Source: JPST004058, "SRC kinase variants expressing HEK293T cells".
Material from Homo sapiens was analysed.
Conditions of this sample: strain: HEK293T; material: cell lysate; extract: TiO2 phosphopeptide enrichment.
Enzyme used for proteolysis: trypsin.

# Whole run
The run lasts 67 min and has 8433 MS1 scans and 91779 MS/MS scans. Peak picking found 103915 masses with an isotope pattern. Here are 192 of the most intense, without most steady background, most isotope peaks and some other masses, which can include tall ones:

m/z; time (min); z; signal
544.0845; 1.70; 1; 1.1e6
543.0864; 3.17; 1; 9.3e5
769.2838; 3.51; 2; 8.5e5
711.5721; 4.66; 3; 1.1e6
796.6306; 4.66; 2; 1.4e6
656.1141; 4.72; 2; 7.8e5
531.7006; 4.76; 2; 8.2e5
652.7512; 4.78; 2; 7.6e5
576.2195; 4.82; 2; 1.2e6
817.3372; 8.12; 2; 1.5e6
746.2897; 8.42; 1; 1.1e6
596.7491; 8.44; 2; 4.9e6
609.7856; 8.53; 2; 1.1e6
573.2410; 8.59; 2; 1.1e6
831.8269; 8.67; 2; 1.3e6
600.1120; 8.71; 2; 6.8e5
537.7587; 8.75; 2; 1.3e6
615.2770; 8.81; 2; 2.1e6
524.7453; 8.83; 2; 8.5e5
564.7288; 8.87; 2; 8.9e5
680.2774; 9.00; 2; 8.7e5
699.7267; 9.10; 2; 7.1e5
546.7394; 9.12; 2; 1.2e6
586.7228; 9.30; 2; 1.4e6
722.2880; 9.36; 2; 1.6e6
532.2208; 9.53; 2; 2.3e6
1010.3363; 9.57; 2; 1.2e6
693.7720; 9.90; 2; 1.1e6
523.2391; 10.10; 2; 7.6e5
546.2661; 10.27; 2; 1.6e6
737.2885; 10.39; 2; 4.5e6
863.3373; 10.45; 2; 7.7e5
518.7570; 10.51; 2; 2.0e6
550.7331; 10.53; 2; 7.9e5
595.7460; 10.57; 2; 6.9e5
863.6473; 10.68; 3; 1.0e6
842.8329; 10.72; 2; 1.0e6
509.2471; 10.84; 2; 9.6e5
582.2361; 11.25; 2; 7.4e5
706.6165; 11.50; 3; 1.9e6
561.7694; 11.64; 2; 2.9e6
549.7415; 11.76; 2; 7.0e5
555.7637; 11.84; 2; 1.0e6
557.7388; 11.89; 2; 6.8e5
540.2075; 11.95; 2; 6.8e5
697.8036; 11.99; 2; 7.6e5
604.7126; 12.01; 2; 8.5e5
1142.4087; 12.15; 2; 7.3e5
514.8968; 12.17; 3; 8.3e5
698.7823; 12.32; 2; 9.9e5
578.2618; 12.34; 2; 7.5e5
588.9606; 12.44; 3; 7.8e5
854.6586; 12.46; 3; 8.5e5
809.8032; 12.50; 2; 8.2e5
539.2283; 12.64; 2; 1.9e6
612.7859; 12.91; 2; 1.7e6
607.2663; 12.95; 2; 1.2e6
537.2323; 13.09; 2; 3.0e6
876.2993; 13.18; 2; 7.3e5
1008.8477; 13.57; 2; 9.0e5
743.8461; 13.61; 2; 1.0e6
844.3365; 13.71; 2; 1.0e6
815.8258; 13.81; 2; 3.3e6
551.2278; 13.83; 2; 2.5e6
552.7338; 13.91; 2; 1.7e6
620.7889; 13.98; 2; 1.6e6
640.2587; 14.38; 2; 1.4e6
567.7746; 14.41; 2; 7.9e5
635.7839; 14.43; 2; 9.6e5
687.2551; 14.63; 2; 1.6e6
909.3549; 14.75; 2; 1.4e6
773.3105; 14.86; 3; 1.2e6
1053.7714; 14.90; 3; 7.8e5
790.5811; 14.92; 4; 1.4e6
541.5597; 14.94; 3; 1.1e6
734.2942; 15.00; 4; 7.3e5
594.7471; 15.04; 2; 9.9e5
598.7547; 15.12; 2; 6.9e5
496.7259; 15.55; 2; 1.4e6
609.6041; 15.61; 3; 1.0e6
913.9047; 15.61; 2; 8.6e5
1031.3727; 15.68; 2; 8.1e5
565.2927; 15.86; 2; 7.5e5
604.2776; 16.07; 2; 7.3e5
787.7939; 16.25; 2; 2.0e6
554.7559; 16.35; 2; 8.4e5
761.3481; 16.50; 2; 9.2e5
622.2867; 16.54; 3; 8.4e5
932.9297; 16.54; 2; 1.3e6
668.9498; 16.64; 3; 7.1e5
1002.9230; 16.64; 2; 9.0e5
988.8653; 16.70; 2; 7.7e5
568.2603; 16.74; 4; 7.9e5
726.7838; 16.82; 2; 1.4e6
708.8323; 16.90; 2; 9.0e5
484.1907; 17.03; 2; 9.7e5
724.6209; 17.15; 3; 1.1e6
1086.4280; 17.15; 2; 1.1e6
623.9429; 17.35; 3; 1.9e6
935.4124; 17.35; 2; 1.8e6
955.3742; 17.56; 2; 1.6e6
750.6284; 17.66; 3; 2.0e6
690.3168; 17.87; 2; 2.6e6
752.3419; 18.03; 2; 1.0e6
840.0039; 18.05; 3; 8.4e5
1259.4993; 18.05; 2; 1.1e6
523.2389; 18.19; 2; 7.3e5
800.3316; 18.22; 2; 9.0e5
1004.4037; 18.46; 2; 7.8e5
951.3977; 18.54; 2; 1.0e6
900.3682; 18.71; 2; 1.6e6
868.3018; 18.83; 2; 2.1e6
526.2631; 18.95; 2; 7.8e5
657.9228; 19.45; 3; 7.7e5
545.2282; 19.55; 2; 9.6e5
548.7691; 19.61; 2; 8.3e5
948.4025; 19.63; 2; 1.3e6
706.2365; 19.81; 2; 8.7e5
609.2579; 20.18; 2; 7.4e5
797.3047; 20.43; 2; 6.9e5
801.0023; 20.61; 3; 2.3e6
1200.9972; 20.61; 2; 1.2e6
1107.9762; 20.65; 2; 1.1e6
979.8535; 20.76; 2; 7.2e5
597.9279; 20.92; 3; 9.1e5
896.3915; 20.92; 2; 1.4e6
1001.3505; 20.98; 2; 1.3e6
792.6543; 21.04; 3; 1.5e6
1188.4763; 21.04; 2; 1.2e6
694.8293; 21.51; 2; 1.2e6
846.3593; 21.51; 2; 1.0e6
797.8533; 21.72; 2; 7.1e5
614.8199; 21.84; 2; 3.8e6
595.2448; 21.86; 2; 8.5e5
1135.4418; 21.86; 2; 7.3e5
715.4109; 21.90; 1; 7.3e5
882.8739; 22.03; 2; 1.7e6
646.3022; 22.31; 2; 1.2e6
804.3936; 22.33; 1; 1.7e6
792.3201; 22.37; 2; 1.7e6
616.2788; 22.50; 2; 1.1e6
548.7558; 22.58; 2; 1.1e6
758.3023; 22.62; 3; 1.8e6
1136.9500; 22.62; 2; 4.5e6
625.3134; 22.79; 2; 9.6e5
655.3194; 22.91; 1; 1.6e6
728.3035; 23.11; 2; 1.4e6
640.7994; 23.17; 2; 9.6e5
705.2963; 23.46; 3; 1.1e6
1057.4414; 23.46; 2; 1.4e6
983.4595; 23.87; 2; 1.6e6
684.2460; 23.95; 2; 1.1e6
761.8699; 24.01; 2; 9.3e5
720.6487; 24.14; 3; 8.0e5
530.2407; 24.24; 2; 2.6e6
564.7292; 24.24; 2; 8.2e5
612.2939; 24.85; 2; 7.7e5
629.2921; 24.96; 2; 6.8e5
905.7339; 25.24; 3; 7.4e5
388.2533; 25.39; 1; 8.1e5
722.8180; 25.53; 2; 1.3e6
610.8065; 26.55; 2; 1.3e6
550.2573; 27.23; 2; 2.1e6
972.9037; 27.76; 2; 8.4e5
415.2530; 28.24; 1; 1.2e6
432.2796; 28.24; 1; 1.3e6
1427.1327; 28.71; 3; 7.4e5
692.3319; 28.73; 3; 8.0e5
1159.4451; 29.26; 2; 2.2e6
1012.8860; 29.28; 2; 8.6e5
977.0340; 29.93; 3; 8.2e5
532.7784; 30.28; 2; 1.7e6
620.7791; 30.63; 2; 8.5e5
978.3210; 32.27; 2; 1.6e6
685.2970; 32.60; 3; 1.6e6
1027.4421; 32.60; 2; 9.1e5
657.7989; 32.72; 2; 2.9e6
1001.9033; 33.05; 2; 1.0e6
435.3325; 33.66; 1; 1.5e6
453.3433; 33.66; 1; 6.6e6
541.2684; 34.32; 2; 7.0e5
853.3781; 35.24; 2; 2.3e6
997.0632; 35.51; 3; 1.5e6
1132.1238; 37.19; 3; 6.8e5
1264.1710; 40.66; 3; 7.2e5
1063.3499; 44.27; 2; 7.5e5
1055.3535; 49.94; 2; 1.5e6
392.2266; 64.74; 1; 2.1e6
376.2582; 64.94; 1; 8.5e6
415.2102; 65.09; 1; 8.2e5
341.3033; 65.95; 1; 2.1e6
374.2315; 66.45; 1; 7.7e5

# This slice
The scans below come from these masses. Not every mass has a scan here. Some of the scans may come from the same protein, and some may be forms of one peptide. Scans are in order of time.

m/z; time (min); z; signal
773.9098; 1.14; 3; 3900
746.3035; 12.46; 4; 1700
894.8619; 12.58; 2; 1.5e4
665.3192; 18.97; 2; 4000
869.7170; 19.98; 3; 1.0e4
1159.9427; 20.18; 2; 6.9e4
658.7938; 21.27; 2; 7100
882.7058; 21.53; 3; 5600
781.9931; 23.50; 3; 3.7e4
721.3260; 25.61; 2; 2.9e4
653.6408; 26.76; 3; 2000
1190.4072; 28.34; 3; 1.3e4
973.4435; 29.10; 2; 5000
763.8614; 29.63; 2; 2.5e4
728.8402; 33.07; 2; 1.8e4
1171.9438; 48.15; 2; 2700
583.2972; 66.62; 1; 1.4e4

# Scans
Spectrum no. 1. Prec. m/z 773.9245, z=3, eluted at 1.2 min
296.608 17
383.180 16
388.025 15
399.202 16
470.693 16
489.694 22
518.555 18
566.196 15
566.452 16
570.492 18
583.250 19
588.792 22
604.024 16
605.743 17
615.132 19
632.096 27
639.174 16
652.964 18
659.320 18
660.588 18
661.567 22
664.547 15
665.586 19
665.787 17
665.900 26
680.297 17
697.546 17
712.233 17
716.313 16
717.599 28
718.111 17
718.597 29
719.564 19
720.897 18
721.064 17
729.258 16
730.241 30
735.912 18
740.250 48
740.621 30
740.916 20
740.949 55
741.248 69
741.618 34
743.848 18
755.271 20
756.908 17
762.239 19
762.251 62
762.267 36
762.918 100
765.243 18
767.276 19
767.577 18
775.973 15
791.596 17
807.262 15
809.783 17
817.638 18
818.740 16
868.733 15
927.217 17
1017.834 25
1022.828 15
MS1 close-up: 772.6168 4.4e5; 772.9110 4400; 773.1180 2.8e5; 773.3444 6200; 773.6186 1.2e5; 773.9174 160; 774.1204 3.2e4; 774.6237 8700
Shortlist: unidentified

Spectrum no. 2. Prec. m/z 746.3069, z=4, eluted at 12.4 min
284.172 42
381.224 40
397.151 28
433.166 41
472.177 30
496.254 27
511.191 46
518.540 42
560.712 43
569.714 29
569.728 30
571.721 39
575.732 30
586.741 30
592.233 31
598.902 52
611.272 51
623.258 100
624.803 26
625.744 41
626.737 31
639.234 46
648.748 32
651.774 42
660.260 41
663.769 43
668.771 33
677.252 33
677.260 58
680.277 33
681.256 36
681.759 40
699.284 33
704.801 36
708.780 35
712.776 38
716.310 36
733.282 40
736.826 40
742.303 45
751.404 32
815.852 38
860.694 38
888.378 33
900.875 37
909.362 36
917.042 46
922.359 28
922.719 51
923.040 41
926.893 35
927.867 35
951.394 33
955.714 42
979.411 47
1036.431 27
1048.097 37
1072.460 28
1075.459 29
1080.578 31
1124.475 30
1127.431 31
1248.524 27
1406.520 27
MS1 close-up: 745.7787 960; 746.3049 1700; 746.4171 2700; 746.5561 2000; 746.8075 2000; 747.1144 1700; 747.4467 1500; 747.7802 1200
Shortlist:
1. TDN[Deamidated]AGDQHGGGGGGGGGAGAAGGGGGGENYDDPHK (prob. 0.60)
2. TDNAGDQHGGGGGGGGGAGAAGGGGGGENYDDPHK as its M+1 isotope (prob. 0.05)
3. TDNAGDQ[Deamidated]HGGGGGGGGGAGAAGGGGGGENYDDPHK (prob. 0.05)
Protein: Heterogeneous nuclear ribonucleoprotein L (HNRNPL, P14866), if the peptide is right
Fragment assignments for the leading candidate:
| m/z | ion |
|---|---|
| 284.17 | y2+ |
| 381.22 | y3+ |
| 496.25 | y4+ |
| 611.27 | y5+ |
| 623.26 | y12++ |
| 648.75 | b16++ |
| 651.77 | y13++ |
| 677.26 | b17++ |
| 680.28 | y14++ |
| 712.78 | b18++ |
| 742.30 | y16-H2O++ |
| 860.69 | y31+++ |
| 888.38 | y7+ |
| 900.88 | y21++ |
| 922.72 | y33+++ |
| 1406.52 | b18-H2O+ |

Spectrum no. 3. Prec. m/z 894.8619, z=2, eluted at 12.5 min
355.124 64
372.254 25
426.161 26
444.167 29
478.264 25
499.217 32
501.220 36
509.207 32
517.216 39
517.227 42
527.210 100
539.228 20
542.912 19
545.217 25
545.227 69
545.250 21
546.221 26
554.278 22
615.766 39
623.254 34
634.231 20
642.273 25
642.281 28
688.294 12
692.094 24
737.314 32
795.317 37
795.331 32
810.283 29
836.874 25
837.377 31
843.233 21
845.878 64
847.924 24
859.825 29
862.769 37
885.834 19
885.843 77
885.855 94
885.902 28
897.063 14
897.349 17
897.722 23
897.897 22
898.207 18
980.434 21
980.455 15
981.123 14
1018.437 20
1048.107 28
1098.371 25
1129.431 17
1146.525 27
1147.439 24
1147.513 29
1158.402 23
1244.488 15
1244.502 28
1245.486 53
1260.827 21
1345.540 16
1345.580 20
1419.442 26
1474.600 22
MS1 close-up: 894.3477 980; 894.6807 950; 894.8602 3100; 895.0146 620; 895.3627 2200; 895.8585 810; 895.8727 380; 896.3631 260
Shortlist:
1. AEDGATPS[Phospho]PSNET[Phospho]PKK (prob. 0.65)
2. AEDGATPS[Phospho]PS[Phospho]NETPKK (prob. 0.15)
3. AEDGATPSPS[Phospho]NET[Phospho]PKK (prob. 0.10)
Protein: Myristoylated alanine-rich C-kinase substrate (MARCKS, P29966)
Fragment assignments for the leading candidate:
| m/z | ion |
|---|---|
| 355.12 | b4-H2O+ |
| 372.25 | y3+ |
| 426.16 | b5-H2O+ |
| 444.17 | b5+ |
| 517.23 | a6+ |
| 527.21 | b6-H2O+ |
| 545.22 | b6+ |
| 642.27 | b7+ |
| 737.31 | y13++ |
| 845.88 | p-H3PO4++ |
| 885.86 | p-H2O++ |
| 980.46 | y8+ |
| 1129.43 | y9-H2O+ |
| 1146.53 | y10-H3PO4+ |
| 1147.44 | y9+ |
| 1244.50 | y10+ |
| 1345.54 | y11+ |

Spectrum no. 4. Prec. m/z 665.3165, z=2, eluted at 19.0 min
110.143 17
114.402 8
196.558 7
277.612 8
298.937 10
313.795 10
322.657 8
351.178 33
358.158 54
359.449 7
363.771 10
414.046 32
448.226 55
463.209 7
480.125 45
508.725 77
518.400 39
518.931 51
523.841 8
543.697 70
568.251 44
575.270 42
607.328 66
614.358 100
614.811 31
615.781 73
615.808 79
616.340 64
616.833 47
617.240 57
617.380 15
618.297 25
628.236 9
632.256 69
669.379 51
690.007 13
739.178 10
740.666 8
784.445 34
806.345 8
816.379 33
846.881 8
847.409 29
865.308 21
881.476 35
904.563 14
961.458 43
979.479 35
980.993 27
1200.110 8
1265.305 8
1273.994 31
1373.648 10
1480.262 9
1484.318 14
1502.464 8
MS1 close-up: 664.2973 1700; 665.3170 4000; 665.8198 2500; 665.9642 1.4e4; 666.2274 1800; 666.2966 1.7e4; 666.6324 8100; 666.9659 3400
Shortlist:
1. VGGHPTS[Phospho]PAALSR (prob. 0.80)
2. VGGHPT[Phospho]SPAALSR (prob. 0.10)
Protein: Dapper homolog 3 (DACT3, Q96B18)
Fragment assignments for the leading candidate:
| m/z | ion |
|---|---|
| 351.18 | b4+ |
| 448.23 | b5+ |
| 614.36 | y6+ |
| 615.78 | y12++ |
| 616.34 | p-H3PO4++ |
| 618.30 | b7-H3PO4+ |
| 881.48 | y9-H3PO4+ |
| 961.46 | y9-H2O+ |

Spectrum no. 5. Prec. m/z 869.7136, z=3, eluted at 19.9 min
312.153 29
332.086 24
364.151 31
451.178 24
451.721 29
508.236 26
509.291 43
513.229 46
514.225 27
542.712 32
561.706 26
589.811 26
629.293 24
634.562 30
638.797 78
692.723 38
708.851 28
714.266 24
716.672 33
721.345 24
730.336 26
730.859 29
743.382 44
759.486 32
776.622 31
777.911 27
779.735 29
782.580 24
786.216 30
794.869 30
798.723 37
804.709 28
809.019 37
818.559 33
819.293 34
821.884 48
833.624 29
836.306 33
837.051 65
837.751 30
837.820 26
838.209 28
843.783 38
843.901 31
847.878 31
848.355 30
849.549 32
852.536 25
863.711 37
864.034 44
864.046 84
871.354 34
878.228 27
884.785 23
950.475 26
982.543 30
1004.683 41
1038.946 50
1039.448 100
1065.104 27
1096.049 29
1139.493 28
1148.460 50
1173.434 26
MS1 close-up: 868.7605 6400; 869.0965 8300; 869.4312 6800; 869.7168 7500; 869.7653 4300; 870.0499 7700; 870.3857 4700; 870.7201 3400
Shortlist:
1. DTLSNPQSPQPSPY[Phospho]NS[Phospho]PKPQHK (prob. 0.35)
2. DTLSNPQS[Phospho]PQPSPYNS[Phospho]PKPQHK (prob. 0.15)
3. DTLSNPQSPQPS[Phospho]PYNS[Phospho]PKPQHK (prob. 0.15)
4. DTLSNPQS[Phospho]PQPS[Phospho]PYNSPKPQHK (prob. 0.10)
Protein: E3 ubiquitin-protein ligase NEDD4-like (NEDD4L, Q96PU5), if the peptide is right
Fragment assignments for the leading candidate:
| m/z | ion |
|---|---|
| 312.15 | b3-H2O+ |
| 508.24 | y8++ |
| 509.29 | y4+ |
| 513.23 | b5-H2O+ |
| 629.29 | y10-H3PO4++ |
| 721.35 | y12-H3PO4++ |
| 837.05 | p-H3PO4+++ |
| 863.71 | p-H2O+++ |
| 864.03 | p-NH3+++ |
| 864.05 | p-H2O+++ 13C |
| 1038.95 | y17++ |
| 1039.45 | y17++ 13C |
| 1139.49 | y19++ |

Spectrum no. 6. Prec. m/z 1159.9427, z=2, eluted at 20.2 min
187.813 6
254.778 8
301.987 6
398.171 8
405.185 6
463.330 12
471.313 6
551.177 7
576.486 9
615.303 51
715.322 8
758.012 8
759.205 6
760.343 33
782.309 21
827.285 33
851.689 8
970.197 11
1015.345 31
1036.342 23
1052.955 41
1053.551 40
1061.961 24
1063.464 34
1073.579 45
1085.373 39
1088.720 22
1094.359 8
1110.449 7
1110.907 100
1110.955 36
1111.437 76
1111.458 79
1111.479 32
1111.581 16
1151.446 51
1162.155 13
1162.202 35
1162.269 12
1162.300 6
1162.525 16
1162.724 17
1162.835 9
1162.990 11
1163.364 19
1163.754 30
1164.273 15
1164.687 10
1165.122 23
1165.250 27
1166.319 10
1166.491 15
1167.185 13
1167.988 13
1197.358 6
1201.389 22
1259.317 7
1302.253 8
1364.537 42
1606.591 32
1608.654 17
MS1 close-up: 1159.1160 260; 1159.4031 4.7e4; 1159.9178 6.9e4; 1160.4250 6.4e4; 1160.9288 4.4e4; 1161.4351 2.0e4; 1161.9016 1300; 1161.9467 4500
Shortlist:
1. TEARS[Phospho]SDEENGPPSS[Phospho]PDLDR (prob. 0.40)
2. TEARSS[Phospho]DEENGPPSS[Phospho]PDLDR (prob. 0.30)
3. T[Phospho]EARSSDEENGPPSS[Phospho]PDLDR (prob. 0.15)
Protein: Proline-rich AKT1 substrate 1 (AKT1S1, Q96B36)
Fragment assignments for the leading candidate:
| m/z | ion |
|---|---|
| 615.30 | y5+ |
| 782.31 | y6+ |
| 827.29 | b7+ |
| 1063.46 | y9+ |
| 1085.37 | b9+ |
| 1110.96 | p-H3PO4++ |
| 1111.46 | p-H3PO4++ 13C |
| 1151.45 | p-NH3++ |
| 1606.59 | b15-H3PO4+ |

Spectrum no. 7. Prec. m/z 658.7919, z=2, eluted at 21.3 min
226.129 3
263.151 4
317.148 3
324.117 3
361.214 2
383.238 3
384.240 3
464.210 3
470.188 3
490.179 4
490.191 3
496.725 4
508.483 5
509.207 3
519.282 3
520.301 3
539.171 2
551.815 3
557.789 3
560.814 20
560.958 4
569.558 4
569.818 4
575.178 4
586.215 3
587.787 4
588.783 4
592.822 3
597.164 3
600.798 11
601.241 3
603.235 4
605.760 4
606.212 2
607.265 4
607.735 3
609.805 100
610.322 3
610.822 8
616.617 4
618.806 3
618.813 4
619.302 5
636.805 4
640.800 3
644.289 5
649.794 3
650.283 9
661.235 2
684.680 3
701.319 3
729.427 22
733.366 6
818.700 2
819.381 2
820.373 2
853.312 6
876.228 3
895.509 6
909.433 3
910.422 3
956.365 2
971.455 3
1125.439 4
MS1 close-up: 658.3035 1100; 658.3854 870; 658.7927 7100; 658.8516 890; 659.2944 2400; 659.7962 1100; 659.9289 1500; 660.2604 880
Shortlist:
1. RS[Phospho]PS[Phospho]PLGTSVR (prob. 0.90)
Protein: Pleckstrin homology-like domain family B member 2 (PHLDB2, Q86SQ0)
Fragment assignments:
| m/z | ion |
|---|---|
| 226.13 | b2-H3PO4+ |
| 361.21 | y3+ |
| 490.18 | b4-H3PO4+ |
| 519.28 | y5+ |
| 609.81 | p-H3PO4++ |
| 649.79 | p-H2O++ |
| 650.28 | p-NH3++ |
| 729.43 | y7+ |
| 895.51 | y9-H3PO4+ |
| 956.37 | b8+ |
| 1125.44 | b10-NH3+ |

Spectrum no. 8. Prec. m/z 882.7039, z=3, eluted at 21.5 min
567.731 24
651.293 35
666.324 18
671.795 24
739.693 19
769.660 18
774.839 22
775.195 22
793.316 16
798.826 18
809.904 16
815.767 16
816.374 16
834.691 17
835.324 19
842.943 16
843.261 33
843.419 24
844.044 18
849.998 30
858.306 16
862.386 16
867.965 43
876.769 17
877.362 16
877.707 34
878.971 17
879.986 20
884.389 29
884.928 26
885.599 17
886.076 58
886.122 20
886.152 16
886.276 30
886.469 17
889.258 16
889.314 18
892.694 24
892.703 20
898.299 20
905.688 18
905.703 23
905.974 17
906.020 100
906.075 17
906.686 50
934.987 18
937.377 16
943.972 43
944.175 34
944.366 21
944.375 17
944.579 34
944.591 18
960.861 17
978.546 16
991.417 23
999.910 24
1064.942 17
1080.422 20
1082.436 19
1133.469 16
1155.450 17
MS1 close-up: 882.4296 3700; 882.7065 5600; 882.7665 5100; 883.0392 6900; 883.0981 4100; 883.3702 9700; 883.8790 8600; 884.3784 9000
Shortlist: not identified

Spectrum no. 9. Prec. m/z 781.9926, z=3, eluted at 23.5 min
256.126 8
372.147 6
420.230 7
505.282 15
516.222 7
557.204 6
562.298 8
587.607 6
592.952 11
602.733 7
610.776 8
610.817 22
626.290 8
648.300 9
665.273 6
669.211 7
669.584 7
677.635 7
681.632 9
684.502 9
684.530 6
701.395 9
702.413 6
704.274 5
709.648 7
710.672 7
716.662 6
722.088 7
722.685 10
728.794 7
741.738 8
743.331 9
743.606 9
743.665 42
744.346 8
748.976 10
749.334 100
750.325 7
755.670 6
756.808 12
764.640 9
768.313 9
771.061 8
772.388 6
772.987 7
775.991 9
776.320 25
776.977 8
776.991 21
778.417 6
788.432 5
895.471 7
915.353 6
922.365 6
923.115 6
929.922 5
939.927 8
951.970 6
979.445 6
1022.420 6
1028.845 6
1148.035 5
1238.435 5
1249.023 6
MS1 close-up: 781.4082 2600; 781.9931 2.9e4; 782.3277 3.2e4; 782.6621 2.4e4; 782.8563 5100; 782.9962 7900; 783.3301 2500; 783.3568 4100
Shortlist:
1. TNSS[Phospho]DSERS[Phospho]PDLGHSTQIPR (prob. 0.25)
2. T[Phospho]NSSDSERS[Phospho]PDLGHSTQIPR (prob. 0.15)
3. TNS[Phospho]SDSERS[Phospho]PDLGHSTQIPR (prob. 0.10)
4. TNSSDS[Phospho]ERS[Phospho]PDLGHSTQIPR (prob. 0.10)
Protein: Phosphofurin acidic cluster sorting protein 1 (PACS1, Q6VY07), if the peptide is right
Fragment assignments for the leading candidate:
| m/z | ion |
|---|---|
| 372.15 | b4-H3PO4+ |
| 562.30 | y10++ |
| 610.82 | y11++ |
| 701.40 | y6+ |
| 749.33 | p-H3PO4+++ |
| 775.99 | p-H2O+++ |
| 776.32 | p-NH3+++ |
| 895.47 | y8+ |
| 1238.44 | b11-H3PO4+ |

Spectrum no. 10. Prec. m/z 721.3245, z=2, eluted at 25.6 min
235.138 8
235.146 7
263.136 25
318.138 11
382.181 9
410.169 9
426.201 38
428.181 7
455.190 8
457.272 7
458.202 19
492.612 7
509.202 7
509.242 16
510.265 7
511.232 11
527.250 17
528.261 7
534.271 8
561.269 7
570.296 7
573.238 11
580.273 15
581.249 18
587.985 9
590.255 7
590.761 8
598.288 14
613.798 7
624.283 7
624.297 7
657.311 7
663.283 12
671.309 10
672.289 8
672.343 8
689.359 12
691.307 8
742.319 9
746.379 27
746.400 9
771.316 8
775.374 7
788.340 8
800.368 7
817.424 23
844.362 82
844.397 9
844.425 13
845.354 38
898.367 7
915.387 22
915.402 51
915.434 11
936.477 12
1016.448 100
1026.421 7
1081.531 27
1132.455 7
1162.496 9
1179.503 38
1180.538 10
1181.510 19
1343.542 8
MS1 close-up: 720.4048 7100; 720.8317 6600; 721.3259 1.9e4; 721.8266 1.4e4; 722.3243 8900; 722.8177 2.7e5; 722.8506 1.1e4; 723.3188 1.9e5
Shortlist:
1. VYYTAGYNS[Phospho]PVK (prob. 0.99)
Protein: Heme-binding protein 2 (HEBP2, Q9Y5Z4)
Fragment assignments:
| m/z | ion |
|---|---|
| 235.15 | a2+ |
| 263.14 | b2+ |
| 410.17 | int YYT-H2O |
| 426.20 | b3+ |
| 428.18 | int YYT |
| 458.20 | y8++ |
| 509.24 | b4-H2O+ |
| 527.25 | b4+ |
| 570.30 | a5+ |
| 580.27 | b5-H2O+ |
| 581.25 | y10-H2O++ |
| 590.26 | y10++ |
| 590.76 | y10++ 13C |
| 598.29 | b5+ |
| 624.28 | y5+ |
| 663.28 | y11-NH3++ |
| 672.34 | p-H3PO4++ |
| 689.36 | y6-H3PO4+ |
| 746.38 | y7-H3PO4+ |
| 800.37 | b7-H2O+ |
| 817.42 | y8-H3PO4+ |
| 844.36 | y7+ |
| 898.37 | y8-NH3+ |
| 915.39 | b8-NH3+ |
| 915.40 | y8+ |
| 1016.45 | y9+ |
| 1081.53 | y10-H3PO4+ |
| 1162.50 | y10-NH3+ |
| 1179.50 | y10+ |

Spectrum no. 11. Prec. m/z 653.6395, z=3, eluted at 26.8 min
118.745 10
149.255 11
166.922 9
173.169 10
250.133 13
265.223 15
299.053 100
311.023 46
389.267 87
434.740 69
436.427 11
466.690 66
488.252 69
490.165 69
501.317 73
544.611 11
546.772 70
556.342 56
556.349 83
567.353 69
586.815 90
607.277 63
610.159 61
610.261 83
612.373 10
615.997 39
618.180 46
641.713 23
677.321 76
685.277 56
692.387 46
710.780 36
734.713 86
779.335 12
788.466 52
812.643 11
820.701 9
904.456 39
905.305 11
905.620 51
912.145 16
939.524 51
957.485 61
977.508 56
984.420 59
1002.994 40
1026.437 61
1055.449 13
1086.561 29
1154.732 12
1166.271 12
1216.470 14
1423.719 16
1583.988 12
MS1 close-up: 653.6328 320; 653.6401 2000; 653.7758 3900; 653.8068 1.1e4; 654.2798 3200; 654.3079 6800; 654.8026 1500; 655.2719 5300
Shortlist:
1. LKT[Phospho]PSTPVAC[Carbamidomethyl]ST[Phospho]PAQLK (prob. 0.20)
2. LKTPST[Phospho]PVAC[Carbamidomethyl]ST[Phospho]PAQLK (prob. 0.15)
3. LKTPS[Phospho]TPVAC[Carbamidomethyl]ST[Phospho]PAQLK (prob. 0.15)
4. LKT[Phospho]PST[Phospho]PVAC[Carbamidomethyl]STPAQLK (prob. 0.10)
Protein: ATPase family AAA domain-containing protein 2 (ATAD2, Q6PL18), if the peptide is right
Fragment assignments for the leading candidate:
| m/z | ion |
|---|---|
| 488.25 | b9++ |
| 556.35 | y5+ |
| 607.28 | b5+ |
| 904.46 | b8+ |
| 957.49 | b9-H2O+ |
| 984.42 | y8+ |
| 1055.45 | y9+ |

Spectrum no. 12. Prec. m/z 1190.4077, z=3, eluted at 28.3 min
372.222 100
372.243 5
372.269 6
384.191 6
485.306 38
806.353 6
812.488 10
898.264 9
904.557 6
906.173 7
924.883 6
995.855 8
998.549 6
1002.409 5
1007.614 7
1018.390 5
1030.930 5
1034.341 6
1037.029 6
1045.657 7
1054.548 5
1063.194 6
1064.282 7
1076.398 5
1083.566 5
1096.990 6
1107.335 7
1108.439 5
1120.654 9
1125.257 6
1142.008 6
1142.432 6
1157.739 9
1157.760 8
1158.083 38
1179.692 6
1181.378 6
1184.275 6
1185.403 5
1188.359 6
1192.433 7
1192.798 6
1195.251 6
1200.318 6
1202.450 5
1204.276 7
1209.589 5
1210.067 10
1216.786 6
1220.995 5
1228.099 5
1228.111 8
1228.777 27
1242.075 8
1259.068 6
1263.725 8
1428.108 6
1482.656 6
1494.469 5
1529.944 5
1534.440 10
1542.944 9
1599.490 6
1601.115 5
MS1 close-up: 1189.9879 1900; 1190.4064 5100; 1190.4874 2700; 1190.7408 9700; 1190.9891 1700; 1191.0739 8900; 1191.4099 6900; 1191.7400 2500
Shortlist:
1. EVEEDS[Phospho]EDEEM[Oxidation]SEDEEDDS[Phospho]S[Phospho]GEEVVIPQK (prob. 0.20)
2. EVEEDS[Phospho]EDEEM[Oxidation]S[Phospho]EDEEDDS[Phospho]SGEEVVIPQK (prob. 0.15)
3. EVEEDS[Phospho]EDEEM[Oxidation]S[Phospho]EDEEDDSS[Phospho]GEEVVIPQK (prob. 0.15)
Protein: Nucleolin (NCL, P19338), if the peptide is right
Fragment assignments for the leading candidate:
| m/z | ion |
|---|---|
| 372.22 | y3+ |
| 485.31 | y4+ |
| 812.49 | y7+ |
| 898.26 | b7+ |
| 998.55 | y9+ |
| 1076.40 | y18++ |
| 1157.74 | p-H3PO4+++ |

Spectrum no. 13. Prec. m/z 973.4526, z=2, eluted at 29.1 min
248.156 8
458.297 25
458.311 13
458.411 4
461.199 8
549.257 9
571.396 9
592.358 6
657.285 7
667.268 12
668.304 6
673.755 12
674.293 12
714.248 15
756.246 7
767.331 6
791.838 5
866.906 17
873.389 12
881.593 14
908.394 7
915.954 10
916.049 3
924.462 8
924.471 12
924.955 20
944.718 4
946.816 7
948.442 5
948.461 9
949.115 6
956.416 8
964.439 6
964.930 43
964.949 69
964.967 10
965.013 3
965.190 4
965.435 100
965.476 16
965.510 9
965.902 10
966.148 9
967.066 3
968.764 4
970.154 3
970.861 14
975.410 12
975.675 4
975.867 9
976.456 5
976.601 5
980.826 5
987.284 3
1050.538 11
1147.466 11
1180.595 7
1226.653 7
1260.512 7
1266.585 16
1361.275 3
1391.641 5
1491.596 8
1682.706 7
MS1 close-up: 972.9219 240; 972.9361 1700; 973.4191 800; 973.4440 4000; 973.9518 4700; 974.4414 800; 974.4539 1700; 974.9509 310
Shortlist:
1. QEGHLDSES[Phospho]PTNIPLTK (prob. 0.75)
2. QEGHLDSESPT[Phospho]NIPLTK (prob. 0.10)
Protein: Pleckstrin homology domain-containing family G member 2 (PLEKHG2, Q9H7P9)
Fragment assignments for the leading candidate:
| m/z | ion |
|---|---|
| 248.16 | y2+ |
| 458.30 | y4+ |
| 767.33 | b7+ |
| 924.46 | p-H3PO4++ |
| 964.44 | p-H2O++ |
| 964.93 | p-NH3++ |
| 1050.54 | y9+ |
| 1266.59 | y11+ |

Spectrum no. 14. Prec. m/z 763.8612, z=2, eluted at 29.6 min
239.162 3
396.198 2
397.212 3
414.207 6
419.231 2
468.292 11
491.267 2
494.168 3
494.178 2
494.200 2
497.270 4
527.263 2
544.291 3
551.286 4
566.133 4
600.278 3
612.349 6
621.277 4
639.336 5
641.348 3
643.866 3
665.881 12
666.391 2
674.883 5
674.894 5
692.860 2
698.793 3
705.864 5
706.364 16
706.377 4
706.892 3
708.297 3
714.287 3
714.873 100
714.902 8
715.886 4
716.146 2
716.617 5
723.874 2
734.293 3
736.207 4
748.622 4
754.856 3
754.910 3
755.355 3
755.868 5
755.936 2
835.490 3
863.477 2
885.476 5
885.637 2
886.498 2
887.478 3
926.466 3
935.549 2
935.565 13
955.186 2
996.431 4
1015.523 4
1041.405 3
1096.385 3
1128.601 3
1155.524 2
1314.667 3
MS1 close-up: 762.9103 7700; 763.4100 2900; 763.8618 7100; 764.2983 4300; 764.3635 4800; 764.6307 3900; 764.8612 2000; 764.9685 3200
Shortlist:
1. RS[Phospho]TS[Phospho]PIIGSPPVR (prob. 0.65)
2. RST[Phospho]S[Phospho]PIIGSPPVR (prob. 0.20)
Protein: Protein PAT1 homolog 1 (PATL1, Q86TB9)
Fragment assignments for the leading candidate:
| m/z | ion |
|---|---|
| 468.29 | y4+ |
| 494.18 | b4-H3PO4+ |
| 612.35 | y6+ |
| 714.87 | p-H3PO4++ |
| 754.86 | p-H2O++ |
| 755.36 | p-NH3++ |
| 935.57 | y9+ |
| 1041.41 | b9-H2O+ |

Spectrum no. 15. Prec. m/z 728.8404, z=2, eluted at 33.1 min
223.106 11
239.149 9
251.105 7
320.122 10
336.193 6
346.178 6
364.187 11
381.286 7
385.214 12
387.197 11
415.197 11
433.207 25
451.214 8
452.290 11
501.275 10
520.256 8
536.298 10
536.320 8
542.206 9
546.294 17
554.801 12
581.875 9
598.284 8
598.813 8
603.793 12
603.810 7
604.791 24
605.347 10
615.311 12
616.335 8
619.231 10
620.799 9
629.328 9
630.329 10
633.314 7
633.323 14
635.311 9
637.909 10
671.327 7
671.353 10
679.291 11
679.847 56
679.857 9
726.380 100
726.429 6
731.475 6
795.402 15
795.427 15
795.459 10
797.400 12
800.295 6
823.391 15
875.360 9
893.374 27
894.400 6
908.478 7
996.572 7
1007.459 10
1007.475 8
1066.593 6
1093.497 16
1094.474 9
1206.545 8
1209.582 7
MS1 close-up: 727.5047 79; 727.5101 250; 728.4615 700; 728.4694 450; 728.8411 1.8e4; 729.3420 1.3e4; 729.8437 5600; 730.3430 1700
Shortlist:
1. YSISLS[Phospho]PPEQQK (prob. 0.99)
Protein: Arf-GAP with coiled-coil, ANK repeat and PH domain-containing protein 2 (ACAP2, Q15057)
Fragment assignments:
| m/z | ion |
|---|---|
| 223.11 | a2+ |
| 251.11 | b2+ |
| 336.19 | a3+ |
| 346.18 | b3-H2O+ |
| 364.19 | b3+ |
| 433.21 | b4-H2O+ |
| 451.21 | b4+ |
| 546.29 | b5-H2O+ |
| 554.80 | y10-H3PO4++ |
| 603.79 | y10++ |
| 629.33 | y5+ |
| 633.32 | b6-H3PO4+ |
| 679.85 | p-H3PO4++ |
| 726.38 | y6+ |
| 795.40 | y7-H3PO4+ |
| 875.36 | y7-H2O+ |
| 893.37 | y7+ |
| 908.48 | y8-H3PO4+ |
| 1093.50 | y9+ |

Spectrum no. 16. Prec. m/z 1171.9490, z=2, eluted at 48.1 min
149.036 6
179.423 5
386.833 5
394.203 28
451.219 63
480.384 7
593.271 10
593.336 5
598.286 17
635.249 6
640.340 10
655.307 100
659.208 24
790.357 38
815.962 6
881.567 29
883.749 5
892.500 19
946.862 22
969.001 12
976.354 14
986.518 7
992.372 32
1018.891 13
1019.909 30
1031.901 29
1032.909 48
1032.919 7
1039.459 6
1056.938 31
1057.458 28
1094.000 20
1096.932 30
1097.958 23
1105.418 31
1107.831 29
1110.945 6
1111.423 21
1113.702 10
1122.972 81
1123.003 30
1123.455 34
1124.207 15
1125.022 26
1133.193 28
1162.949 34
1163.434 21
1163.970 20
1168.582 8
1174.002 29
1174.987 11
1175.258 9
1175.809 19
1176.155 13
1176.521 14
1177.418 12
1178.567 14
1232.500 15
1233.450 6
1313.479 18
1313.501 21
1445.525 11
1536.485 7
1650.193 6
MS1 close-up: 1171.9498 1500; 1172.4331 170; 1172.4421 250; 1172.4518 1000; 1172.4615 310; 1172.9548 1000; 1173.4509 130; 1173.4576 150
Shortlist:
1. VEAKEES[Phospho]EESDEDMGFGLFD (prob. 0.85)
Protein: Putative ribosomal protein uL10-like (RPLP0P6, Q8NHW5) (or a close relative)
Fragment assignments:
| m/z | ion |
|---|---|
| 394.20 | y3+ |
| 451.22 | y4+ |
| 598.29 | y5+ |
| 655.31 | y6+ |
| 1031.90 | b18++ |
| 1096.93 | b19-NH3++ |
| 1105.42 | b19++ |
| 1111.42 | b9+ |
| 1122.97 | p-H3PO4++ |
| 1162.95 | p-H2O++ |
| 1163.43 | p-NH3++ |
| 1232.50 | y11+ |
| 1313.48 | b11+ |

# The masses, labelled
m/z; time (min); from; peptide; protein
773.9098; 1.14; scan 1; no label; -
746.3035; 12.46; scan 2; TDN[Deamidated]AGDQHGGGGGGGGGAGAAGGGGGGENYDDPHK (uncertain); HNRNPL, if the peptide is right
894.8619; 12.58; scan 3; AEDGATPS[Phospho]PSNET[Phospho]PKK (site uncertain); MARCKS
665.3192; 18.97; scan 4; VGGHPTS[Phospho]PAALSR (site uncertain); DACT3
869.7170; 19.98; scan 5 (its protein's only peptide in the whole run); DTLSNPQSPQPSPY[Phospho]NS[Phospho]PKPQHK (only a guess); NEDD4L, if the peptide is right (rests on one peptide)
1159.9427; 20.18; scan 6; TEARS[Phospho]SDEENGPPSS[Phospho]PDLDR (site uncertain); AKT1S1
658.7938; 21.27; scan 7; RS[Phospho]PS[Phospho]PLGTSVR; PHLDB2
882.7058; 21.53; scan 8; no label; -
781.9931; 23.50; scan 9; TNSS[Phospho]DSERS[Phospho]PDLGHSTQIPR (only a guess); PACS1, if the peptide is right
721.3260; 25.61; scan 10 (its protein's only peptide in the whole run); VYYTAGYNS[Phospho]PVK; HEBP2 (rests on one peptide)
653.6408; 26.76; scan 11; LKT[Phospho]PSTPVAC[Carbamidomethyl]ST[Phospho]PAQLK (only a guess); ATAD2, if the peptide is right
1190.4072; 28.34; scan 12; EVEEDS[Phospho]EDEEM[Oxidation]SEDEEDDS[Phospho]S[Phospho]GEEVVIPQK (only a guess); NCL, if the peptide is right
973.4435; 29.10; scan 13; QEGHLDSES[Phospho]PTNIPLTK (site uncertain); PLEKHG2
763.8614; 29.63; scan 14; RS[Phospho]TS[Phospho]PIIGSPPVR (site uncertain); PATL1
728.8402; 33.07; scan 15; YSISLS[Phospho]PPEQQK; ACAP2
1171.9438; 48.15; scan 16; VEAKEES[Phospho]EESDEDMGFGLFD; RPLP0P6 (or a close relative)
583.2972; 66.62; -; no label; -